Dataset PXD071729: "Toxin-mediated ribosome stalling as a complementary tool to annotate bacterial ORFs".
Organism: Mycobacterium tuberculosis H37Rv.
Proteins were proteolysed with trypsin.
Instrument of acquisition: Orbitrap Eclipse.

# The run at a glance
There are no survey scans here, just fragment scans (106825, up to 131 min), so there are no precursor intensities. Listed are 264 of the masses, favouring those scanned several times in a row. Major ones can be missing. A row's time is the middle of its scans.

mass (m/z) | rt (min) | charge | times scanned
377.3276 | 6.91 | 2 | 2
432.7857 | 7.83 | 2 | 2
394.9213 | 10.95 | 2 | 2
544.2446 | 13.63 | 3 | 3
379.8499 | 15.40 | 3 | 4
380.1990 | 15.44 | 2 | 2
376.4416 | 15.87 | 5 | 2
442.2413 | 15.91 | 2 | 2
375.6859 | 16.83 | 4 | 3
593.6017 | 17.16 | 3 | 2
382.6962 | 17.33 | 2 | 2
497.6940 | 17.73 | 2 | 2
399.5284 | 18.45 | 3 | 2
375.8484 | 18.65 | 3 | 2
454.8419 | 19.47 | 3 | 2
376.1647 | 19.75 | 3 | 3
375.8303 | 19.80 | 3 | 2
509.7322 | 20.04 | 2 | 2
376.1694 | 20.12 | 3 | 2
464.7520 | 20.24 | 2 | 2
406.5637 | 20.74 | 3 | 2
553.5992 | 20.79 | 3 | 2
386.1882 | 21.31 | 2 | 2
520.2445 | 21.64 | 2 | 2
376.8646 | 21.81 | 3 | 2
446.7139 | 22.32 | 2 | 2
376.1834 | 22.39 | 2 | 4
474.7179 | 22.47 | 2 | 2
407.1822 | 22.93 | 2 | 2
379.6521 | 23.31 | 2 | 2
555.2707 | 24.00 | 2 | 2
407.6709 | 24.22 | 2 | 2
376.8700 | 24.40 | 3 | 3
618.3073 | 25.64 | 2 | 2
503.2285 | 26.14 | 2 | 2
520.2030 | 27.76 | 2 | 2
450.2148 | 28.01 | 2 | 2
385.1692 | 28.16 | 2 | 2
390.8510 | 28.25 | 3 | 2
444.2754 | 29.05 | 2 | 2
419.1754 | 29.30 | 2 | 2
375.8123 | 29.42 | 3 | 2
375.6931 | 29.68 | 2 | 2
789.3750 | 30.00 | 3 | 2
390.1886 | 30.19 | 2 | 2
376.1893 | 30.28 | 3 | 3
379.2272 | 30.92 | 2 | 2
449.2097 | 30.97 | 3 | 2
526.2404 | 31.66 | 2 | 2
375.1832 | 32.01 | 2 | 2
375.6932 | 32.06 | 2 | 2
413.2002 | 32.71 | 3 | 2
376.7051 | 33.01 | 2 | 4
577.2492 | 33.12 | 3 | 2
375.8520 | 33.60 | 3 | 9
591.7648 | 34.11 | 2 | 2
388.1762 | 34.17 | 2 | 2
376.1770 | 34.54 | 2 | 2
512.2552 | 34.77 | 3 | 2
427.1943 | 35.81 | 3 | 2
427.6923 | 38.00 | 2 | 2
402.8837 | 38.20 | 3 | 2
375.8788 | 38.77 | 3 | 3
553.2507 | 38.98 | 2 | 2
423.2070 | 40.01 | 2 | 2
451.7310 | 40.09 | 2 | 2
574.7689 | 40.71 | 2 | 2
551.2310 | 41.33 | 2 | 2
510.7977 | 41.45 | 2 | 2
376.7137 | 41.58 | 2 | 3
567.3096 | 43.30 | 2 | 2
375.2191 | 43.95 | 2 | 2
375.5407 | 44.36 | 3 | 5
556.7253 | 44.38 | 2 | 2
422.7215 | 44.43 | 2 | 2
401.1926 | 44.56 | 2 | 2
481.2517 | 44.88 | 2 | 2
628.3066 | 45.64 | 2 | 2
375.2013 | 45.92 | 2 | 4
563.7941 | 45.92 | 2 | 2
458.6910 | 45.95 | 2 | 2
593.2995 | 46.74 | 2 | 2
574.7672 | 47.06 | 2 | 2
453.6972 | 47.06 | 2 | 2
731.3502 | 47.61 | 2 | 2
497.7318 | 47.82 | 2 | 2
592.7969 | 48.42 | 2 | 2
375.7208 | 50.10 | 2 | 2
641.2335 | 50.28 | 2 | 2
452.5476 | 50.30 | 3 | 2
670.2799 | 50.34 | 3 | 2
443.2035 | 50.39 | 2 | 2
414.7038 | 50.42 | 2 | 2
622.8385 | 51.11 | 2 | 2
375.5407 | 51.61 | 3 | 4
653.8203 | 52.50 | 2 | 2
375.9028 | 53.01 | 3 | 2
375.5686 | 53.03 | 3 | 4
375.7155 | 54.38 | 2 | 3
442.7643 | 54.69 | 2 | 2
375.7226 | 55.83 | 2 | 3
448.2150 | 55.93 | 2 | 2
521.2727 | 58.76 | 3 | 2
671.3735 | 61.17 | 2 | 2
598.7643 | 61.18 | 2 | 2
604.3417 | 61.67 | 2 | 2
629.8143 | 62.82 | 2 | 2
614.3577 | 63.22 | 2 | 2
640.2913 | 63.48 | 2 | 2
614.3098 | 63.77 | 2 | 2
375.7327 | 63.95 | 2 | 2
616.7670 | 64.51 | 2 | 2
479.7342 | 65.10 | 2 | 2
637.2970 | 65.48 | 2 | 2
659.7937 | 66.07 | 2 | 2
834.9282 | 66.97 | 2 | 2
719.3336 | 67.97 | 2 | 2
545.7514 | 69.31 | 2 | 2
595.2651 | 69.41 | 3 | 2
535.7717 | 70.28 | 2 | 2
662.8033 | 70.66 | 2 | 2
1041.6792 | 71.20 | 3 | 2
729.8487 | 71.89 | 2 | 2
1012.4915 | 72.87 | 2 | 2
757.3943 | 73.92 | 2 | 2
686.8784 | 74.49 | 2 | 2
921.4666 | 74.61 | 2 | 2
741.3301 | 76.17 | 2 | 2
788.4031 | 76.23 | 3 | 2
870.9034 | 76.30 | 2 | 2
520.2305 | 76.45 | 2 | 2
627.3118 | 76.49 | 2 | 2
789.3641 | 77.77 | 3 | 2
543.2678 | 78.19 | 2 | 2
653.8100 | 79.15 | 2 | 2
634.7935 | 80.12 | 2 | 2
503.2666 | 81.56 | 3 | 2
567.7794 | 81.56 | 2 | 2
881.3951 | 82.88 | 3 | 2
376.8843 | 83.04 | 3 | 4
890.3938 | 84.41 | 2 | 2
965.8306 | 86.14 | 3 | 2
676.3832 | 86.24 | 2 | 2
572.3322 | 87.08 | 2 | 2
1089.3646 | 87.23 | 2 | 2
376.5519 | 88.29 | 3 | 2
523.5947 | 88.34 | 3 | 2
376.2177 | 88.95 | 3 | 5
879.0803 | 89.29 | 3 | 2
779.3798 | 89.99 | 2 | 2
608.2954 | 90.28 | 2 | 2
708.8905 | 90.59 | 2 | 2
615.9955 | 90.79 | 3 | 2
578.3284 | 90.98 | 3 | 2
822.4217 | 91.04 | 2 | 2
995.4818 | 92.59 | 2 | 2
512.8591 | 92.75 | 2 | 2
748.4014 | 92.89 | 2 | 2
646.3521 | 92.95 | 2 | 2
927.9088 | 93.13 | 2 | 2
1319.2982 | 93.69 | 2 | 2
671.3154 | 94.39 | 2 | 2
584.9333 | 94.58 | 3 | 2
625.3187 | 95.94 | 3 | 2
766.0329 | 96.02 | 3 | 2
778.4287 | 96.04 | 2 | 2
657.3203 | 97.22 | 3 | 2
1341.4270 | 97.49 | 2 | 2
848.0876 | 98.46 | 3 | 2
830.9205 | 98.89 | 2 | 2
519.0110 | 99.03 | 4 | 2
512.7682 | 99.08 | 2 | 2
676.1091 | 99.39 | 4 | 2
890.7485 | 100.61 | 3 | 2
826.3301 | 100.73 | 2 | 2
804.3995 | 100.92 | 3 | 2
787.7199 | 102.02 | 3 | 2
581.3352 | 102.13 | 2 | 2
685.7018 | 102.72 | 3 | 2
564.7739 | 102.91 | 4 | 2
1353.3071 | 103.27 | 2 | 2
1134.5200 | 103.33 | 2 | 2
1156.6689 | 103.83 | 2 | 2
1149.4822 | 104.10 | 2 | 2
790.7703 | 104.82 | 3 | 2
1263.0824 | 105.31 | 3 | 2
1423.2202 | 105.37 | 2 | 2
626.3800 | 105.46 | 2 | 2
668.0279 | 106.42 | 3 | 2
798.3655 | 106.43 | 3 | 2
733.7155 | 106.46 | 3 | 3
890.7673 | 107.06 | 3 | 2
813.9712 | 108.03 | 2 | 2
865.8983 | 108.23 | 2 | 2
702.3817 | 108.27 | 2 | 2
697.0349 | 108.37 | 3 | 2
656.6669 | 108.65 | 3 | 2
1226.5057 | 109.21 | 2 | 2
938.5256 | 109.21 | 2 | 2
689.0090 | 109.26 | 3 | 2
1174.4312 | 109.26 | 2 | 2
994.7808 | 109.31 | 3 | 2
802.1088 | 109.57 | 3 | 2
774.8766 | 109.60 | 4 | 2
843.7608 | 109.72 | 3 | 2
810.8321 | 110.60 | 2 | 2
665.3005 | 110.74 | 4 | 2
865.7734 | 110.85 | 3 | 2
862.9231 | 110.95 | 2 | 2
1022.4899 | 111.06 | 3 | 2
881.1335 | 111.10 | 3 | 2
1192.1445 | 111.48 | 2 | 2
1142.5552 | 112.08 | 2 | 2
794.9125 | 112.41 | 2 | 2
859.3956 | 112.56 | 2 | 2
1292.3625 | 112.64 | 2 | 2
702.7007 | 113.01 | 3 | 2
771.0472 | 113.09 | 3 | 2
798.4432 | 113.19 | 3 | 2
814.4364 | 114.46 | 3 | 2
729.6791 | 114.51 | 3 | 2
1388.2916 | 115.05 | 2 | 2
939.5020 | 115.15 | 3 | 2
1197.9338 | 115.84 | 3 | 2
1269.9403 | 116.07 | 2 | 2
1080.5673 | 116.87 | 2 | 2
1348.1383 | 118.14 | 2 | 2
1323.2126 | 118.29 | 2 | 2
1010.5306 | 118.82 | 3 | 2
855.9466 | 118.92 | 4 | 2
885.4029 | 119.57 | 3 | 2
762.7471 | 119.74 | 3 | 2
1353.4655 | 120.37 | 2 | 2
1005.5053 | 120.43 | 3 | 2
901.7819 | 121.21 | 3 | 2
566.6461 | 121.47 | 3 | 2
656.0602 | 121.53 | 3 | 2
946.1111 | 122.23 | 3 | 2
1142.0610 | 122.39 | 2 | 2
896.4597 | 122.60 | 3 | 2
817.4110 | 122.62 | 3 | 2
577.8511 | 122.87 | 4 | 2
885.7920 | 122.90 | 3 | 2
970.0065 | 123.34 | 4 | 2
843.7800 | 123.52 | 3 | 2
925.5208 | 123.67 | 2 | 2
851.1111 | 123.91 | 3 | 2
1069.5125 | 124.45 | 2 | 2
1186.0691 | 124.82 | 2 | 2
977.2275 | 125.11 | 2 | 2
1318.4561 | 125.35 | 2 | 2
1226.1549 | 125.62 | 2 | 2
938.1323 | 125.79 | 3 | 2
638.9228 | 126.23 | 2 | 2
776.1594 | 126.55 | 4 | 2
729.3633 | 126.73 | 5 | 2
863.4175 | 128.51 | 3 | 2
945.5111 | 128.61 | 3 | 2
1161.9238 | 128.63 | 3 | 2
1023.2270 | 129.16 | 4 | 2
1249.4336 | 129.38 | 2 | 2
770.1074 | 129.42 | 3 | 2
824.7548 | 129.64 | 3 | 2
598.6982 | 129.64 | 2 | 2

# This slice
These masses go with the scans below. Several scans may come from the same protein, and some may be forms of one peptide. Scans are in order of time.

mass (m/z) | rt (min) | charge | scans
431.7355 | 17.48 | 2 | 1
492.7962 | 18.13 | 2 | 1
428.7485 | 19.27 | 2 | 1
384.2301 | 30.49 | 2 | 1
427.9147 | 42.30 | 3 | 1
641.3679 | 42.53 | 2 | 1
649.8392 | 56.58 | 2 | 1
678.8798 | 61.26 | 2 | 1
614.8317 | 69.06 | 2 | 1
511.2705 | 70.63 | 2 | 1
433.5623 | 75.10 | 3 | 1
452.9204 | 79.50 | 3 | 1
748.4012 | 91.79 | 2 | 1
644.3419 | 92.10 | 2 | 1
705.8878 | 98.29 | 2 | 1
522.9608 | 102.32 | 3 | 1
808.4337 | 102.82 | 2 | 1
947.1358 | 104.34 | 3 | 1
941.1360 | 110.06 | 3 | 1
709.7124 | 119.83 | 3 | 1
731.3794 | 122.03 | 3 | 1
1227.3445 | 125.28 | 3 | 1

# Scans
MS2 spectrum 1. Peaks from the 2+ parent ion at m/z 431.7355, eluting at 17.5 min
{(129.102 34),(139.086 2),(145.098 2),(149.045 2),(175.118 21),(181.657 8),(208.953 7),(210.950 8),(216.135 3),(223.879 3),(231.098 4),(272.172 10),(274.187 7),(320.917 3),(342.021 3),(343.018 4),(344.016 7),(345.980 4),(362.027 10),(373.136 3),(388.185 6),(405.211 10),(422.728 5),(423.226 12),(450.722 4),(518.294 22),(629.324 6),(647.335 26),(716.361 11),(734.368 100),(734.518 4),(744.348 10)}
Sequence: KSEITER (very strong, 99%)
From: Iron-sulfur cluster carrier protein (mrp, P9WJN7)
Fragment matches: y1 at 175.118, y3 at 405.211, y4 at 518.294, y5 at 647.335, y6 at 734.368, b2 at 216.135, y3-NH3 at 388.185, y5-H2O at 629.324, y6-H2O at 716.361, p-H2O^2+ at 422.728, p-NH3^2+ at 423.226, TE internal at 231.098

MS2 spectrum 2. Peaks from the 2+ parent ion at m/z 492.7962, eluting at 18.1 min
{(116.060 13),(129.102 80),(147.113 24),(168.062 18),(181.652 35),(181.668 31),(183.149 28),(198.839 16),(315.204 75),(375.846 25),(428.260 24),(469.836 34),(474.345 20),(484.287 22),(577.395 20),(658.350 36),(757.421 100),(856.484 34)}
Sequence: KVVSQGAPAK (very strong, 99%)
From: NADH dehydrogenase-like protein Rv1812c (Rv1812c, P9WJJ1) (or a close relative)
Fragment matches: y1 at 147.113, y3 at 315.204, y7 at 658.350, y8 at 757.421, y9 at 856.484, y1-H2O at 129.102, p-NH3^2+ at 484.287

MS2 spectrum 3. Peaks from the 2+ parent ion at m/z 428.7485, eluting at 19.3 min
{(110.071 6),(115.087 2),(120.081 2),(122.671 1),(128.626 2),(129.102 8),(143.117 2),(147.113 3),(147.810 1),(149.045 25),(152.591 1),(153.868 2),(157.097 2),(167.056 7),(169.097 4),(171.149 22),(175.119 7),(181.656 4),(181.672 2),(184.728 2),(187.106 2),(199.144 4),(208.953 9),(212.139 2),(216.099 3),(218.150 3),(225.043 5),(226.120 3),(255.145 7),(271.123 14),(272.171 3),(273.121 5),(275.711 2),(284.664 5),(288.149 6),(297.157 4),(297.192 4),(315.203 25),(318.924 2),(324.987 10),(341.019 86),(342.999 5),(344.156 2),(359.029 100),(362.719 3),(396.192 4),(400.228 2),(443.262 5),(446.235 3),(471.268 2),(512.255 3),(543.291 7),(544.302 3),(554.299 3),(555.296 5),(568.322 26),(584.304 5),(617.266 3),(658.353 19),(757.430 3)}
Against scan 2, this peptide measures about 128.10 Da lighter. Shared peaks include scan 2's y1, y3 and y7.
Sequence: VVSQGAPAK (very strong, 99%)
From: NADH dehydrogenase-like protein Rv1812c (Rv1812c, P9WJJ1) (or a close relative)
Fragment matches: y1 at 147.113, y2 at 218.150, y3 at 315.203, y5 at 443.262, y7 at 658.353, b2 at 199.144, y1-H2O at 129.102, y3-H2O at 297.192, y6-NH3 at 554.299, a2 at 171.149

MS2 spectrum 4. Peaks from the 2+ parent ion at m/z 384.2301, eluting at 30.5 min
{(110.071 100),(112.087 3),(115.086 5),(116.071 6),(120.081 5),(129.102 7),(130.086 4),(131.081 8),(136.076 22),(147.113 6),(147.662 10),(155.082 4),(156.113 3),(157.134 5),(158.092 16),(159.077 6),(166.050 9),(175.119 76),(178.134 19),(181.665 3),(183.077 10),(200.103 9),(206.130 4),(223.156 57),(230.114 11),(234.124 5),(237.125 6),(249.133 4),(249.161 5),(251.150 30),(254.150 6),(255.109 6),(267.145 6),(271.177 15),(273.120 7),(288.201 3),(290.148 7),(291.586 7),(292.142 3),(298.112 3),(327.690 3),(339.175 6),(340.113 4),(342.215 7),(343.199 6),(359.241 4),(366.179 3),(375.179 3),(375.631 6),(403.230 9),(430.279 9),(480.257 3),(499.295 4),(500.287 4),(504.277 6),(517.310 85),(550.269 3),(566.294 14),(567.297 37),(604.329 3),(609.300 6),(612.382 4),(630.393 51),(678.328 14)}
Sequence: HLSAALR (very strong, 98%)
From: Transcriptional regulatory protein EmbR (embR, P9WGJ9)
Fragment matches: y1 at 175.119, y2 at 288.201, y3 at 359.241, y4 at 430.279, y5 at 517.310, y6 at 630.393, b2 at 251.150, b5 at 480.257, y1-NH3 at 158.092, y2-NH3 at 271.177, y3-NH3 at 342.215, y5-H2O at 499.295, y5-NH3 at 500.287, y6-H2O at 612.382, a2 at 223.156, SA-CO internal at 131.081, SA internal at 159.077, SAA internal at 230.114, LSAA internal at 343.199, imm H at 110.071, imm R-NH3 at 112.087

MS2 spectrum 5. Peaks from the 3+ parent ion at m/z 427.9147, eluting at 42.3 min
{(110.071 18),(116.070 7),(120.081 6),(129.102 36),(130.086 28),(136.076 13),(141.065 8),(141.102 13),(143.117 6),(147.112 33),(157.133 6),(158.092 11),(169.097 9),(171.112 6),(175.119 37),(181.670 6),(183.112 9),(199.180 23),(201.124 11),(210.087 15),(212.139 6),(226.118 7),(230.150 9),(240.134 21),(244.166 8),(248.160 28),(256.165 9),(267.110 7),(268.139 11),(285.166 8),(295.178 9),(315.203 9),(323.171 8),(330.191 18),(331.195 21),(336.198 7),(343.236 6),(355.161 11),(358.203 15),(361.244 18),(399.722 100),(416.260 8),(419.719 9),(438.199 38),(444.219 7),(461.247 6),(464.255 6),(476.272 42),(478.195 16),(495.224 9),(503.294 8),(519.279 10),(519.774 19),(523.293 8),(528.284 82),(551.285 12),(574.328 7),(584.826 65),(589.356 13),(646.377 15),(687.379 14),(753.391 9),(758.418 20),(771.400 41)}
Sequence: LLQRPEEVAAR (very strong, 99%)
From: Small ribosomal subunit protein uS5 (rpsE, P9WH33)
Fragment matches: y1 at 175.119, y4 at 416.260, y7 at 771.400, y8^2+ at 464.255, y9^2+ at 528.284, y10^2+ at 584.826, y1-NH3 at 158.092, y7-H2O at 753.391, y9-H2O^2+ at 519.279, y9-NH3^2+ at 519.774, a2 at 199.180

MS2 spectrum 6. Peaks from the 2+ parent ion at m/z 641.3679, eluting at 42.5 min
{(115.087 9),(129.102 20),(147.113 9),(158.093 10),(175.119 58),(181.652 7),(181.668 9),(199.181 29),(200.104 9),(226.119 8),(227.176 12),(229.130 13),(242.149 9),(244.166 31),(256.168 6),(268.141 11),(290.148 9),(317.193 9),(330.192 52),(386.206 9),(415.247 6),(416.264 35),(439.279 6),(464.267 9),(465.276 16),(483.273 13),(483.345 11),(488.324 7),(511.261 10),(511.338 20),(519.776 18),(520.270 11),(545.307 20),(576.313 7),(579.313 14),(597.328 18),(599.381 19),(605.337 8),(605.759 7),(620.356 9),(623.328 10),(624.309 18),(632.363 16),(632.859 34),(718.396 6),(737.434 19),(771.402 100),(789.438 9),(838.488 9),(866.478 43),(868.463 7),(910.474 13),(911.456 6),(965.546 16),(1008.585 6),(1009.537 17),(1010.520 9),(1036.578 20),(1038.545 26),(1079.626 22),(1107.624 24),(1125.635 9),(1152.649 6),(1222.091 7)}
Same neutral mass as scan 5, in a different charge state and at about the same time. Recurring here: that scan's y1, y4 and y7.
Sequence: LLQRPEEVAAR (very strong, 99%)
From: Small ribosomal subunit protein uS5 (rpsE, P9WH33)
Fragment matches: y1 at 175.119, y3 at 317.193, y4 at 416.264, y5 at 545.307, y7 at 771.402, y7^2+ at 386.206, b2 at 227.176, b4 at 511.338, b6 at 737.434, b7 at 866.478, b8 at 965.546, b8^2+ at 483.273, b9 at 1036.578, b10 at 1107.624, y1-NH3 at 158.093, y2-NH3 at 229.130, y8-NH3 at 910.474, y9-NH3 at 1038.545, y9-NH3^2+ at 519.776, y10-NH3^2+ at 576.313, a2 at 199.181, a4 at 483.345, a9 at 1008.585, a10 at 1079.626, p-H2O^2+ at 632.363, p-NH3^2+ at 632.859, LQ internal at 242.149, QRPE internal at 511.261

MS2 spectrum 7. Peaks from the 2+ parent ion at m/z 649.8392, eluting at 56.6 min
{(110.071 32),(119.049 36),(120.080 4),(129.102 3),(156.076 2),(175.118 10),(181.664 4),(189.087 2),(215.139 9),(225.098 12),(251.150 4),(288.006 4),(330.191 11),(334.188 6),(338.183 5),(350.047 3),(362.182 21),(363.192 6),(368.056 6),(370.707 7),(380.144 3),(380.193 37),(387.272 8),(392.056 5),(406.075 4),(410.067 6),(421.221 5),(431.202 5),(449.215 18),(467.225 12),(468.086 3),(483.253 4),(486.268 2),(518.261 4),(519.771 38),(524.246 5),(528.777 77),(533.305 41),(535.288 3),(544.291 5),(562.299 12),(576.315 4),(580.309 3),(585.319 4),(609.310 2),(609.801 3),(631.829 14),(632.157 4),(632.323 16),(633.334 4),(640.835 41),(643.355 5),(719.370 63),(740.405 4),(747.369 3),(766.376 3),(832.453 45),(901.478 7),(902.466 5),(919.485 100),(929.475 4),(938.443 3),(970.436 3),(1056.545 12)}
Sequence: ELHSIADGLSTR (very strong, 99%)
From: Iron-sulfur cluster carrier protein (mrp, P9WJN7)
Fragment matches: y1 at 175.118, y5 at 533.305, y7 at 719.370, y8 at 832.453, y9 at 919.485, y10 at 1056.545, y10^2+ at 528.777, y11^2+ at 585.319, b3 at 380.193, b4 at 467.225, b5 at 580.309, b7 at 766.376, y9-H2O at 901.478, y9-NH3 at 902.466, y10-H2O^2+ at 519.771, y11-H2O^2+ at 576.315, b3-H2O at 362.182, b4-H2O at 449.215, b5-H2O at 562.299, b6-H2O at 633.334, a2 at 215.139, p-H2O^2+ at 640.835, ST internal at 189.087, HS internal at 225.098, LH internal at 251.150, LHS internal at 338.183, imm H at 110.071

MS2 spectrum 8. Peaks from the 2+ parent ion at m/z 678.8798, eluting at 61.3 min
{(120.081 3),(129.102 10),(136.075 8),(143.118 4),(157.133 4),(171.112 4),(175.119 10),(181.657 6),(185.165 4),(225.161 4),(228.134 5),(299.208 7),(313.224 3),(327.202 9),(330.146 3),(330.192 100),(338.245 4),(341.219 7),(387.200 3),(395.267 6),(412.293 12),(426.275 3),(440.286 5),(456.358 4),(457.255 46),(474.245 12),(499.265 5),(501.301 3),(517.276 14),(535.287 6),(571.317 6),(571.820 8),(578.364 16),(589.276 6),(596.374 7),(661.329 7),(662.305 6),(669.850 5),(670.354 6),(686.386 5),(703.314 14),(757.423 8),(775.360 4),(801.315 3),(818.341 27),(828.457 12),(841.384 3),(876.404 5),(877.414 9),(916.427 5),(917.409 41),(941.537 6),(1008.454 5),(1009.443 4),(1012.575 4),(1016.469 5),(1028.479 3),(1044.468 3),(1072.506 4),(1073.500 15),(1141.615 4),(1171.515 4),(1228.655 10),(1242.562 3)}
Sequence: KSEALAASVLPDR (strong, 90%)
From: Small ribosomal subunit protein uS5 (rpsE, P9WH33)
Fragment matches: y1 at 175.119, y3 at 387.200, y6 at 686.386, y7 at 757.423, y8 at 828.457, y9 at 941.537, y10 at 1012.575, y11 at 1141.615, y11^2+ at 571.317, y12 at 1228.655, p-NH3^2+ at 670.354, y11^2+ isotope at 571.820

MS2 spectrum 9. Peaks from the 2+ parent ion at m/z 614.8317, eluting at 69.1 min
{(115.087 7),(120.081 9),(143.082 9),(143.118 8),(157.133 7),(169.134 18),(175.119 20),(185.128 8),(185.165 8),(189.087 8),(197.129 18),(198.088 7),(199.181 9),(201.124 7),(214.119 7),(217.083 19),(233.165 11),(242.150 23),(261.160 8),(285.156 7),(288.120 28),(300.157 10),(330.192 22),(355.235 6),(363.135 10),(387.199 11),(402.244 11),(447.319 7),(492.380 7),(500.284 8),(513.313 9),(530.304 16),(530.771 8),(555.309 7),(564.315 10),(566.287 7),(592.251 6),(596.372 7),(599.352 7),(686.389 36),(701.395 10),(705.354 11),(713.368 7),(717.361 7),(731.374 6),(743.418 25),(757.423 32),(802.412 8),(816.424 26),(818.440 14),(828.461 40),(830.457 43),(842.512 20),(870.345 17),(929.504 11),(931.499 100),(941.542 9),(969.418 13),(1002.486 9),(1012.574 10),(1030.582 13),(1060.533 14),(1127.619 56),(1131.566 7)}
Compared with scan 8, the neutral mass is about 128.10 Da lighter. Shared peaks include scan 8's y1, y3, y6, y7, y8, y9 and y10.
Sequence: SEALAASVLPDR (very strong, 99%)
From: Small ribosomal subunit protein uS5 (rpsE, P9WH33)
Fragment matches: y1 at 175.119, y3 at 387.199, y4 at 500.284, y5 at 599.352, y6 at 686.389, y7 at 757.423, y8 at 828.461, y9 at 941.542, y10 at 1012.574, b2 at 217.083, b3 at 288.120, a2 at 189.087
Likely interfering peptide: AAVLASGM[Oxidation]PVTSGGVQLNR, 3+, precursor 615.33. Ions: b2 at 143.082, b3 at 242.150, b4 at 355.235, y3 at 402.244, y4 at 530.304, b8 at 717.361, y7 at 743.418, y9 at 931.499, y11 at 1127.619

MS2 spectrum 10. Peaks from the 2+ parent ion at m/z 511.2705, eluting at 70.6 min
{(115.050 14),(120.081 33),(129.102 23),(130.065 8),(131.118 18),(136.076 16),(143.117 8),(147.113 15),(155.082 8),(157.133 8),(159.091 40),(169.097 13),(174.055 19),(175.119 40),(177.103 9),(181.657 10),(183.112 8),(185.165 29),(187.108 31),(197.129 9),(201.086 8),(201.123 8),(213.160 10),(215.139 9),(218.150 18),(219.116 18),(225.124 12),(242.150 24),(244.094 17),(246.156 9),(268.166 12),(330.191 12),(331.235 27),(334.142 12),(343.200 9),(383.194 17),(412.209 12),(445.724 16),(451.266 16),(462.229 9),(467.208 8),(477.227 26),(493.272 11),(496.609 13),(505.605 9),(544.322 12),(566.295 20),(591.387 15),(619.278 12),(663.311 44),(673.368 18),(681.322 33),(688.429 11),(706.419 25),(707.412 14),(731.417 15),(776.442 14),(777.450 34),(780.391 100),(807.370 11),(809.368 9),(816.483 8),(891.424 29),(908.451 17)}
Sequence: LQVDDYLR (very strong, 99%)
From: NADH dehydrogenase-like protein Rv1812c (Rv1812c, P9WJJ1) (or a close relative)
Fragment matches: y1 at 175.119, y3 at 451.266, y4 at 566.295, y5 at 681.322, y6 at 780.391, y7 at 908.451, b2 at 242.150, y5-H2O at 663.311, y7-NH3 at 891.424, y7-H2O^2+ at 445.724, b2-NH3 at 225.124, imm Y at 136.076
Likely interfering peptide: GGEADFILAK, 2+, precursor 510.77. Ions: b2 at 115.050, y1 at 147.113, y2 at 218.150, b3 at 244.094, y3 at 331.235, y5 at 591.387, y6 at 706.419, y7 at 777.450

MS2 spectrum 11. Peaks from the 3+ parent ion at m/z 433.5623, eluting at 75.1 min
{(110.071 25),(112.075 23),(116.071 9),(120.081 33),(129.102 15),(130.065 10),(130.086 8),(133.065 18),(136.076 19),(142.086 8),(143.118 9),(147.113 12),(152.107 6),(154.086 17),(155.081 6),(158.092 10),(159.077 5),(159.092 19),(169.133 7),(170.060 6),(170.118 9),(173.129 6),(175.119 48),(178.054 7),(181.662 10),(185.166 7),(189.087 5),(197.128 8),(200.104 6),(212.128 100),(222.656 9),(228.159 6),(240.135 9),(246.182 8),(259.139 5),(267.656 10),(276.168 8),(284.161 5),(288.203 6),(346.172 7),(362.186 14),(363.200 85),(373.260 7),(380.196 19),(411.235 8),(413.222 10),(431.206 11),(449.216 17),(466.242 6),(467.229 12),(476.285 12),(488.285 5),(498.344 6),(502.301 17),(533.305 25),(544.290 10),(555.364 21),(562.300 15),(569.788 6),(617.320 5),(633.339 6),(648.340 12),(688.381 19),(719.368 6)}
Same neutral mass as scan 7, at another charge, but 19 min later. Shared peaks include scan 7's b3, b4, y1, y5 and y7.
Sequence: ELHSIADGLSTR (very strong, 99%)
From: Iron-sulfur cluster carrier protein (mrp, P9WJN7)
Fragment matches: y1 at 175.119, y2 at 276.168, y3 at 363.200, y4 at 476.285, y5 at 533.305, y6 at 648.340, y7 at 719.368, b3 at 380.196, b4 at 467.229, y1-NH3 at 158.092, y2-NH3 at 259.139, y3-NH3 at 346.172, b3-H2O at 362.186, b4-H2O at 449.216, b5-H2O at 562.300, b6-H2O at 633.339, imm H at 110.071

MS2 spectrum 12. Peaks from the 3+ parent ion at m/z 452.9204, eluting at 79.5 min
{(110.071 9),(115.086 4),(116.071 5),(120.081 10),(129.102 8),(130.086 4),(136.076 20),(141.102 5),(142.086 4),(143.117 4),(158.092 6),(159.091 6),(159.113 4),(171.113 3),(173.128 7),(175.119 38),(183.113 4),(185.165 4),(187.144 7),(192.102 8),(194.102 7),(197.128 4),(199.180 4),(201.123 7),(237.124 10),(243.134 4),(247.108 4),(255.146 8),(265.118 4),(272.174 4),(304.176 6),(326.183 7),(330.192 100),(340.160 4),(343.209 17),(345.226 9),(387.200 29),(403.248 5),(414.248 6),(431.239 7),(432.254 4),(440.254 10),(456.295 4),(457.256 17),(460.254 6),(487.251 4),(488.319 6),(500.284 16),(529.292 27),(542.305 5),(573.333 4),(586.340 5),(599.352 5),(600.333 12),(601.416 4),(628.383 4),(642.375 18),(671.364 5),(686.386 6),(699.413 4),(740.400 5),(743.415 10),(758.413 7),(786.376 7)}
The same neutral mass as scan 8, at another charge, but 18 min later. Recurring here: that scan's y1, y3 and y6.
Sequence: KSEALAASVLPDR (very strong, 99%)
From: Small ribosomal subunit protein uS5 (rpsE, P9WH33)
Fragment matches: y1 at 175.119, y3 at 387.200, y3^2+ at 194.102, y4 at 500.284, y5 at 599.352, y6 at 686.386, b5 at 529.292, b6 at 600.333, b7 at 671.364, b8 at 758.413, y1-NH3 at 158.092, b8-H2O at 740.400

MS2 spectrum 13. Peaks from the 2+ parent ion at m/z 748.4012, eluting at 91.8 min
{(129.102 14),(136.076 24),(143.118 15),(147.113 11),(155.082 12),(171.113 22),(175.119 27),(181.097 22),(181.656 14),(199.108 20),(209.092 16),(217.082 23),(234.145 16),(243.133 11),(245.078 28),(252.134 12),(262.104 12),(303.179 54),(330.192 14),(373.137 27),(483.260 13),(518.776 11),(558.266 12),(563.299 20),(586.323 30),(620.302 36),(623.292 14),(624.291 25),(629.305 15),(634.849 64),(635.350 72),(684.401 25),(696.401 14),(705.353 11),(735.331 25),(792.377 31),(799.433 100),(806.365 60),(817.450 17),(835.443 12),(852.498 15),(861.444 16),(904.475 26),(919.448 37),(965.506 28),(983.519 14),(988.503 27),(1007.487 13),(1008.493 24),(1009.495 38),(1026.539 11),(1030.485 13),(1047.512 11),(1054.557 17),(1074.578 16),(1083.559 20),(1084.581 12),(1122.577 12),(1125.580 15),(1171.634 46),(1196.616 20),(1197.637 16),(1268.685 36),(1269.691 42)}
Sequence: AVLEC[Carbamidomethyl]AGVHDILAK (moderate, 65%) or EPPPGLSAEELLSR via the M+1 peak (very weak, 15%)
More than one sequence is compatible with the scan.
From: Small ribosomal subunit protein uS5 (rpsE, P9WH33), if the peptide is right
Fragment matches under the best match: y1 at 147.113, y6 at 696.401, y8 at 852.498, y10 at 1083.559, b2 at 171.113, y1-H2O at 129.102, b9-H2O at 919.448, a2 at 143.118
Likely interfering peptide: SRLEVVDPSAAAQLADTTDQR, 3+, precursor 748.38. Ions: y1 at 175.119, y2 at 303.179, y5 at 620.302, b6 at 684.401, y6 at 735.331, b7 at 799.433, y7 at 806.365, b9 at 983.519, y9 at 1047.512, b10 at 1054.557

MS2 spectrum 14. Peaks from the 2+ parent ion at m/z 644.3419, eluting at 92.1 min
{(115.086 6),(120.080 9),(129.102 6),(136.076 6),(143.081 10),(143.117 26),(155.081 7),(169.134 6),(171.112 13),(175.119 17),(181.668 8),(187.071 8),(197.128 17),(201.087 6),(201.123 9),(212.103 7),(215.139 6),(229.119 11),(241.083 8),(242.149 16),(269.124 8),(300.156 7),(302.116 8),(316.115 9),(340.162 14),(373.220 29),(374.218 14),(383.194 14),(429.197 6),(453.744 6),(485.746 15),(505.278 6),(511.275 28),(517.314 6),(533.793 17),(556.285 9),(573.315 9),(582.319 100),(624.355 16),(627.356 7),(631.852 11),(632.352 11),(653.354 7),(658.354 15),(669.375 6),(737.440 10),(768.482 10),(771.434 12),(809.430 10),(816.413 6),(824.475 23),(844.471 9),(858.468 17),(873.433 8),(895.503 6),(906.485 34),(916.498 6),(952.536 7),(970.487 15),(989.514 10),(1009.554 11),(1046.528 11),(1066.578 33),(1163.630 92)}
Sequence: GLAGMSLGLDPTR (very strong, 99%)
From: Iron-sulfur cluster carrier protein (mrp, P9WJN7)
Fragment matches: y1 at 175.119, y3 at 373.220, y6 at 658.354, y7 at 771.434, y8 at 858.468, y9 at 989.514, y10 at 1046.528, b2 at 171.112, b3 at 242.149, a2 at 143.117

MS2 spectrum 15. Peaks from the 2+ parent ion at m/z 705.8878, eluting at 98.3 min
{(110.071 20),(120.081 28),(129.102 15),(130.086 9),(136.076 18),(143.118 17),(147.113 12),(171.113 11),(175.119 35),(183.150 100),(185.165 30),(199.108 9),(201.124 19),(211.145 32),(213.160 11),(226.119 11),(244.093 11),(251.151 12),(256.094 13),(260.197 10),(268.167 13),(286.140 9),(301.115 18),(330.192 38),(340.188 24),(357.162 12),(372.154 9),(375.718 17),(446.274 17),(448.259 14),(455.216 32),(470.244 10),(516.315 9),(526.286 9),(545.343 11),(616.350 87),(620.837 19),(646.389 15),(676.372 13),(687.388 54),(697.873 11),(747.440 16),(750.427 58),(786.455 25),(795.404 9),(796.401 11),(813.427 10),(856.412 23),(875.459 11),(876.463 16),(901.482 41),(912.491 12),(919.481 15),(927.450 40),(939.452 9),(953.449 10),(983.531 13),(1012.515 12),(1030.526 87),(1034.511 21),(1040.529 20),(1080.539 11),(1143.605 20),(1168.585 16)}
Sequence: GLPIEDVAPAGMLK (very strong, 99%)
From: Small ribosomal subunit protein uS5 (rpsE, P9WH33)
Fragment matches: y1 at 147.113, y2 at 260.197, y4 at 448.259, y6 at 616.350, y7 at 687.388, y8 at 786.455, y9 at 901.482, y10 at 1030.526, y11 at 1143.605, y12^2+ at 620.837, b2 at 171.113, b3 at 268.167, y1-H2O at 129.102, y1-NH3 at 130.086, y10-H2O at 1012.515, a2 at 143.118, PAG internal at 226.119, DVA internal at 286.140, PIE internal at 340.188, PAGM internal at 357.162, PIED internal at 455.216, PAGML internal at 470.244
Likely interfering peptide: FLTNHTVVAVDGDTTVTGLR, 3+, precursor 706.04. Ions: y1 at 175.119, y4 at 446.274, y5 at 545.343, y6 at 646.389, y7 at 747.440, b7 at 813.427, b8 at 912.491, y9 at 919.481, b9 at 983.531, y10 at 1034.511

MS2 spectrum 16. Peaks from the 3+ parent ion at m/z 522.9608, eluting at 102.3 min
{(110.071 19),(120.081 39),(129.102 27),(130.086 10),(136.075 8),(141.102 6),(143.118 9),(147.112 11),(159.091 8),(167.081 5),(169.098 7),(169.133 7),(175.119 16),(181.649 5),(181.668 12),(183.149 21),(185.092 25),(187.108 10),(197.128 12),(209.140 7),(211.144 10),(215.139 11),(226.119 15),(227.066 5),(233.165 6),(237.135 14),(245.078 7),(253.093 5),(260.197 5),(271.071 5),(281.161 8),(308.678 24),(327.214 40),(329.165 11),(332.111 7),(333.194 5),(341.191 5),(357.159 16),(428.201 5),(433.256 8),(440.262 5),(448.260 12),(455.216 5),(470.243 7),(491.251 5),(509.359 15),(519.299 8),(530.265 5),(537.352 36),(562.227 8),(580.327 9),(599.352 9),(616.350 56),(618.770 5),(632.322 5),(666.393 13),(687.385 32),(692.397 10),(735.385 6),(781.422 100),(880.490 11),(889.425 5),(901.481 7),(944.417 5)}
Relative to scan 15, the neutral mass is about 156.10 Da heavier. The peaks in common include that scan's y1, y2, y4, y6, y7 and y9. Shifted by that mass: that scan's b2 to 327.214 (b3 here).
Sequence: RGLPIEDVAPAGMLK (very strong, 99%)
From: Small ribosomal subunit protein uS5 (rpsE, P9WH33)
Fragment matches: y1 at 147.112, y2 at 260.197, y4 at 448.260, y5 at 519.299, y6 at 616.350, y6^2+ at 308.678, y7 at 687.385, y9 at 901.481, b3 at 327.214, b5 at 537.352, b6 at 666.393, b7 at 781.422, b8 at 880.490, y1-H2O at 129.102, y1-NH3 at 130.086, a5 at 509.359, AP-CO internal at 141.102, AP internal at 169.098, LP-CO internal at 183.149, LP internal at 211.144, PAG internal at 226.119, ED-H2O internal at 227.066, ED internal at 245.078, PAGM internal at 357.159, PIED internal at 455.216, PAGML internal at 470.243

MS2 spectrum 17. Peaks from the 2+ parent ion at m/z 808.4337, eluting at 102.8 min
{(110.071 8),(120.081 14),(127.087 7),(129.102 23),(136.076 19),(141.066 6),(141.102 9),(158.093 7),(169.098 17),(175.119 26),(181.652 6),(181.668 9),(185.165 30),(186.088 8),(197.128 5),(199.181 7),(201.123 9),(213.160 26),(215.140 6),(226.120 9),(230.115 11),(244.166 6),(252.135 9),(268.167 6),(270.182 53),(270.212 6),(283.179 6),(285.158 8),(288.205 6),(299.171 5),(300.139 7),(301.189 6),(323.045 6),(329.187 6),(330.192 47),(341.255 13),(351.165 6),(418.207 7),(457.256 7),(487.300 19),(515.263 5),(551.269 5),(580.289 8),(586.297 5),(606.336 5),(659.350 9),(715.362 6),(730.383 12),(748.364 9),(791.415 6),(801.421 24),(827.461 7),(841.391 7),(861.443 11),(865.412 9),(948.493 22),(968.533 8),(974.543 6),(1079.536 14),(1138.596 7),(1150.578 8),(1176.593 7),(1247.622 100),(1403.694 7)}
Sequence: VIGVPAMFAAGDVAAAR (very strong, 99%)
From: NADH dehydrogenase-like protein Rv1812c (Rv1812c, P9WJJ1) (or a close relative)
Fragment matches: y1 at 175.119, y5 at 487.300, y7 at 659.350, y8 at 730.383, y9 at 801.421, y10 at 948.493, y11 at 1079.536, y12 at 1150.578, y13 at 1247.622, b2 at 213.160, b3 at 270.182, y1-NH3 at 158.093, a2 at 185.165, PA-CO internal at 141.102, PA internal at 169.098, VP internal at 197.128, VPA internal at 268.167, PAM internal at 300.139, imm F at 120.081

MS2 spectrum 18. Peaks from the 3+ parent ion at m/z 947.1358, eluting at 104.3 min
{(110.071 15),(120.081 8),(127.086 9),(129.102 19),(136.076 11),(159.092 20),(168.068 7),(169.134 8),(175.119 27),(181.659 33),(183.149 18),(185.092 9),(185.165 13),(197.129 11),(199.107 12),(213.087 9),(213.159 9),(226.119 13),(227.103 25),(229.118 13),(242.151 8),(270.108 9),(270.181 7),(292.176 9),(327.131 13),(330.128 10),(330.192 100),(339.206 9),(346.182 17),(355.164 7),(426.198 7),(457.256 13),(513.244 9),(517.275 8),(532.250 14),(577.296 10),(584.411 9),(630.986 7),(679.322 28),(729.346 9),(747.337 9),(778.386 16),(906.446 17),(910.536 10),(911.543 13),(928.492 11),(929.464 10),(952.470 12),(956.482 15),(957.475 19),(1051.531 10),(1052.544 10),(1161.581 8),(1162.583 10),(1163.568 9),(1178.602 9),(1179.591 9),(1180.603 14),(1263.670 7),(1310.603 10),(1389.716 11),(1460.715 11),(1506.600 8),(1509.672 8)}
Sequence: IVGVVENMSGLTLPDGTTM[Oxidation]QVFGEGGGR via the M+2 peak (moderate, 70%) or IVGVVENM[Oxidation]SGLTLPDGTTMQVFGEGGGR via the M+2 peak (very weak, 20%)
Same sequence; the site is what is uncertain.
From: Iron-sulfur cluster carrier protein (mrp, P9WJN7)
Fragment matches under the best match: y1 at 175.119, y4 at 346.182, y6 at 532.250, y7 at 679.322, y8 at 778.386, y9 at 906.446, b2 at 213.159, b3 at 270.181, b9 at 929.464, a2 at 185.165, imm F at 120.081

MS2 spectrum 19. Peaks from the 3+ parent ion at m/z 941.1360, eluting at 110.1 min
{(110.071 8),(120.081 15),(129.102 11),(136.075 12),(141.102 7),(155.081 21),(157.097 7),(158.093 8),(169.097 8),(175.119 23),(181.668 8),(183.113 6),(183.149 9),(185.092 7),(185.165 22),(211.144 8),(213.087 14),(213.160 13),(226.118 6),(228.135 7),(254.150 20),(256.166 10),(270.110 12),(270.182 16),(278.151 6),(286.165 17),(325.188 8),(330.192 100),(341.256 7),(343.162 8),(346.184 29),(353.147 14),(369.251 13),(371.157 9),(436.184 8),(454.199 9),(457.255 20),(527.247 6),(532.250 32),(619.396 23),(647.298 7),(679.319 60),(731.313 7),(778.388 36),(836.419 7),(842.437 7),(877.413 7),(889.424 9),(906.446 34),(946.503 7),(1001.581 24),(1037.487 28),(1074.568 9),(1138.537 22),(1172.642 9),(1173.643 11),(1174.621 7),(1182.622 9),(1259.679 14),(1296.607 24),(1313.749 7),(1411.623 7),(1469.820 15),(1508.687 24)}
Sequence: IVGVVENMSGLTLPDGTTMQVFGEGGGR (very strong, 99%)
From: Iron-sulfur cluster carrier protein (mrp, P9WJN7)
Fragment matches: y1 at 175.119, y4 at 346.184, y6 at 532.250, y7 at 679.319, y8 at 778.388, y9 at 906.446, y10 at 1037.487, y11 at 1138.537, y13 at 1296.607, y14 at 1411.623, y15 at 1508.687, b2 at 213.160, b3 at 270.182, b4 at 369.251, y1-NH3 at 158.093, y9-NH3 at 889.424, b12-H2O at 1182.622, a2 at 185.165, a4 at 341.256, VG-CO internal at 129.102, VG internal at 157.097, LP-CO internal at 183.149, PD-CO internal at 185.092, LP internal at 211.144, PD internal at 213.087, QV internal at 228.135, VGV internal at 256.166, PDG internal at 270.110, VEN internal at 343.162, PDGT internal at 371.157, imm F at 120.081

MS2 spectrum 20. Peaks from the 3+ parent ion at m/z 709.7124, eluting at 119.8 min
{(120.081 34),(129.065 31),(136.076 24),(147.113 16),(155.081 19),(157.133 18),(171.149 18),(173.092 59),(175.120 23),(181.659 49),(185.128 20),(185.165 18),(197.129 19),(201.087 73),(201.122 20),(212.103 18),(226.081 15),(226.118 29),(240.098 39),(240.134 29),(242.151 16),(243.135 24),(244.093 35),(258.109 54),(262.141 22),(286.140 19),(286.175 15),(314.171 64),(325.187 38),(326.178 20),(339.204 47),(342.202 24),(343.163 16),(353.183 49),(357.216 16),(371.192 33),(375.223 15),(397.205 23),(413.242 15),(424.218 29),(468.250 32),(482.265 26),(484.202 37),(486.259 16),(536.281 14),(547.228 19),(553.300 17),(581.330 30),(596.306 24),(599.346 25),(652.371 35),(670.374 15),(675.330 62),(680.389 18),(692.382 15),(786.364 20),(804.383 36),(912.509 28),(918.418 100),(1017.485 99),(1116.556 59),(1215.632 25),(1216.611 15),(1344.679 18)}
Sequence: AEIVASVLEVVVNEGDQIDK (very strong, 99%)
From: Biotinylated protein TB7.3 (Rv3221c, P9WPQ1)
Fragment matches: y1 at 147.113, y2 at 262.141, y3 at 375.223, y6 at 675.330, y7 at 804.383, y8 at 918.418, y9 at 1017.485, y10 at 1116.556, y11 at 1215.632, y12 at 1344.679, b2 at 201.087, b3 at 314.171, b4 at 413.242, b7 at 670.374, b9 at 912.509, y3-H2O at 357.216, y4-NH3 at 486.259, y4-H2O^2+ at 243.135, y7-H2O at 786.364, b6-H2O at 553.300, b7-H2O at 652.371, a2 at 173.092, a3 at 286.175, NE-H2O internal at 226.081, QI internal at 242.151, NE internal at 244.093, EIV internal at 342.202, VNE internal at 343.163

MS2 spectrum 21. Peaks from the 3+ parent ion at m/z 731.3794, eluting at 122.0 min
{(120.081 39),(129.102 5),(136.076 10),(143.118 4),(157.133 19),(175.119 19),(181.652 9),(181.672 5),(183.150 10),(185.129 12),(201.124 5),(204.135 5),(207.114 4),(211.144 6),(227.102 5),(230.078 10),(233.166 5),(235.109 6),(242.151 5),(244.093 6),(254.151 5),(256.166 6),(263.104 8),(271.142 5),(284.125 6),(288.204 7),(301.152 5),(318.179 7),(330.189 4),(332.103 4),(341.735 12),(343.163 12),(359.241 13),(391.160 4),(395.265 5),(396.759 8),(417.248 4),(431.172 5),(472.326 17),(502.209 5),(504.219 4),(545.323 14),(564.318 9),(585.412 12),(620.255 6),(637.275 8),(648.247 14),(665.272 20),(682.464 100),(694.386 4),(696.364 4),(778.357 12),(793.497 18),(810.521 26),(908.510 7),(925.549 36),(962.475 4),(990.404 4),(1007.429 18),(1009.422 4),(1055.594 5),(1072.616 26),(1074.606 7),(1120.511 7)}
Sequence: YAGC[Carbamidomethyl]NVINDLFDQPLLALR (very strong, 99%)
From: NADH dehydrogenase-like protein Rv1812c (Rv1812c, P9WJJ1) (or a close relative)
Fragment matches: y1 at 175.119, y2 at 288.204, y3 at 359.241, y4 at 472.326, y5 at 585.412, y6 at 682.464, y6^2+ at 341.735, y7 at 810.521, y8 at 925.549, y9 at 1072.616, b2 at 235.109, b6 at 665.272, b7 at 778.357, b9 at 1007.429, b10 at 1120.511, y7-NH3 at 793.497, y9-NH3 at 1055.594, b6-NH3 at 648.247, b9-NH3 at 990.404, a2 at 207.114, a6 at 637.275, LA-CO internal at 157.133, PL-CO internal at 183.150, LA internal at 185.129, PL internal at 211.144, ND internal at 230.078, DQ internal at 244.093, FD internal at 263.104, GC[Carbamidomethyl]N internal at 332.103, IND internal at 343.163, FDQ internal at 391.160, PLLA internal at 395.265, GC[Carbamidomethyl]NV internal at 431.172, imm F at 120.081, imm Y at 136.076

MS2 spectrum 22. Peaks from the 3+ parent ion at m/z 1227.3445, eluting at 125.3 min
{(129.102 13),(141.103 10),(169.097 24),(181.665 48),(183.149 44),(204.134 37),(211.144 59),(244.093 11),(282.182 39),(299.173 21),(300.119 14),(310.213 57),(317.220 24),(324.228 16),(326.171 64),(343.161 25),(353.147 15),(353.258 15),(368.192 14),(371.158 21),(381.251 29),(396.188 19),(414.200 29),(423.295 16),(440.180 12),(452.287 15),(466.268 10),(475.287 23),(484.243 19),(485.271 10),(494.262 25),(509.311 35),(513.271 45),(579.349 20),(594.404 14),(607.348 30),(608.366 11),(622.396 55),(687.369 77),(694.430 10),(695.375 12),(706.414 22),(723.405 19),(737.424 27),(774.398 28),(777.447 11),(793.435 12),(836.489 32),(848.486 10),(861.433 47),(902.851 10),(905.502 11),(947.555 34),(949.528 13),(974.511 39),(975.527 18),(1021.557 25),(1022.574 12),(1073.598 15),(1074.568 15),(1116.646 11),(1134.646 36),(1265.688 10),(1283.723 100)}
Sequence: AVGADVPLLGQIPLDPALVAAGDSGVPLVLSSPDSAIGK (strong, 90%)
From: Iron-sulfur cluster carrier protein (mrp, P9WJN7)
Fragment matches: y2 at 204.134, y3 at 317.220, y5 at 475.287, y7 at 687.369, y8 at 774.398, y9 at 861.433, y10 at 974.511, y11 at 1073.598, y13 at 1283.723, b4 at 299.173, b5 at 414.200, b6 at 513.271, b8 at 723.405, b9 at 836.489, b11 at 1021.557, b12 at 1134.646, y1-H2O at 129.102, b5-H2O at 396.188, b12-H2O at 1116.646, a6 at 485.271, GAD internal at 244.093, PAL internal at 282.182, SPD internal at 300.119, VPL internal at 310.213, PLL internal at 324.228, PLD internal at 326.171, VGAD internal at 343.161, PDSA internal at 371.158, PLLG internal at 381.251, VPLL internal at 423.295, QIPL internal at 452.287, PDSAI internal at 484.243, PLDPA internal at 494.262, PLLGQ internal at 509.311, PLDPAL internal at 607.348, PLLGQI internal at 622.396

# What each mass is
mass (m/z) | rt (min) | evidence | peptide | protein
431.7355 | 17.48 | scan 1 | KSEITER | mrp
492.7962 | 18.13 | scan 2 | KVVSQGAPAK | Rv1812c (or a close relative)
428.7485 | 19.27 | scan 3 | VVSQGAPAK | Rv1812c (or a close relative)
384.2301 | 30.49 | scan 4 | HLSAALR | embR
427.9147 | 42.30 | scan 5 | LLQRPEEVAAR | rpsE
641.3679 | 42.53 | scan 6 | LLQRPEEVAAR | rpsE
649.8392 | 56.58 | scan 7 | ELHSIADGLSTR | mrp
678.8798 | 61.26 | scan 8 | KSEALAASVLPDR | rpsE
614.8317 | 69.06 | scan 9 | SEALAASVLPDR | rpsE
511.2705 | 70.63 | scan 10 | LQVDDYLR | Rv1812c (or a close relative)
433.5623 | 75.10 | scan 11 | ELHSIADGLSTR | mrp
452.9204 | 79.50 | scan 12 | KSEALAASVLPDR | rpsE
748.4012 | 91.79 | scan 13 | AVLEC[Carbamidomethyl]AGVHDILAK (uncertain) | rpsE, if the peptide is right
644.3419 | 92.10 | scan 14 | GLAGMSLGLDPTR | mrp
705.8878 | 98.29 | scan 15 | GLPIEDVAPAGMLK | rpsE
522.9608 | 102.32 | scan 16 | RGLPIEDVAPAGMLK | rpsE
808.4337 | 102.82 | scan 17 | VIGVPAMFAAGDVAAAR | Rv1812c (or a close relative)
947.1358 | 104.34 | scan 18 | IVGVVENMSGLTLPDGTTM[Oxidation]QVFGEGGGR via the M+2 peak (site uncertain) | mrp
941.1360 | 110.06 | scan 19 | IVGVVENMSGLTLPDGTTMQVFGEGGGR | mrp
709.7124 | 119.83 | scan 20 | AEIVASVLEVVVNEGDQIDK | Rv3221c
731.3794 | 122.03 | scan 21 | YAGC[Carbamidomethyl]NVINDLFDQPLLALR | Rv1812c (or a close relative)
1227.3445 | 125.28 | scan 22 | AVGADVPLLGQIPLDPALVAAGDSGVPLVLSSPDSAIGK | mrp

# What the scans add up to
- Scans 1, 7, 11, 14, 18, 19 and 22: 5 peptides of Iron-sulfur cluster carrier protein (mrp, P9WJN7). These scans cover residues 60-66, 279-306, 315-365 and 368-380 of its 381 residues.
- Scans 2, 3, 10, 17 and 21: 5 peptides of NADH dehydrogenase-like protein Rv1812c (Rv1812c, P9WJJ1). These scans cover residues 271-295, 315-333 and 357-366 of its 400 residues. Each could also come from a close relative.
- Scans 5, 6, 8, 9, 12, 15 and 16: 5 peptides of Small ribosomal subunit protein uS5 (rpsE, P9WH33). These scans cover residues 177-202 and 206-218 of its 220 residues. Scan 13 may belong here too.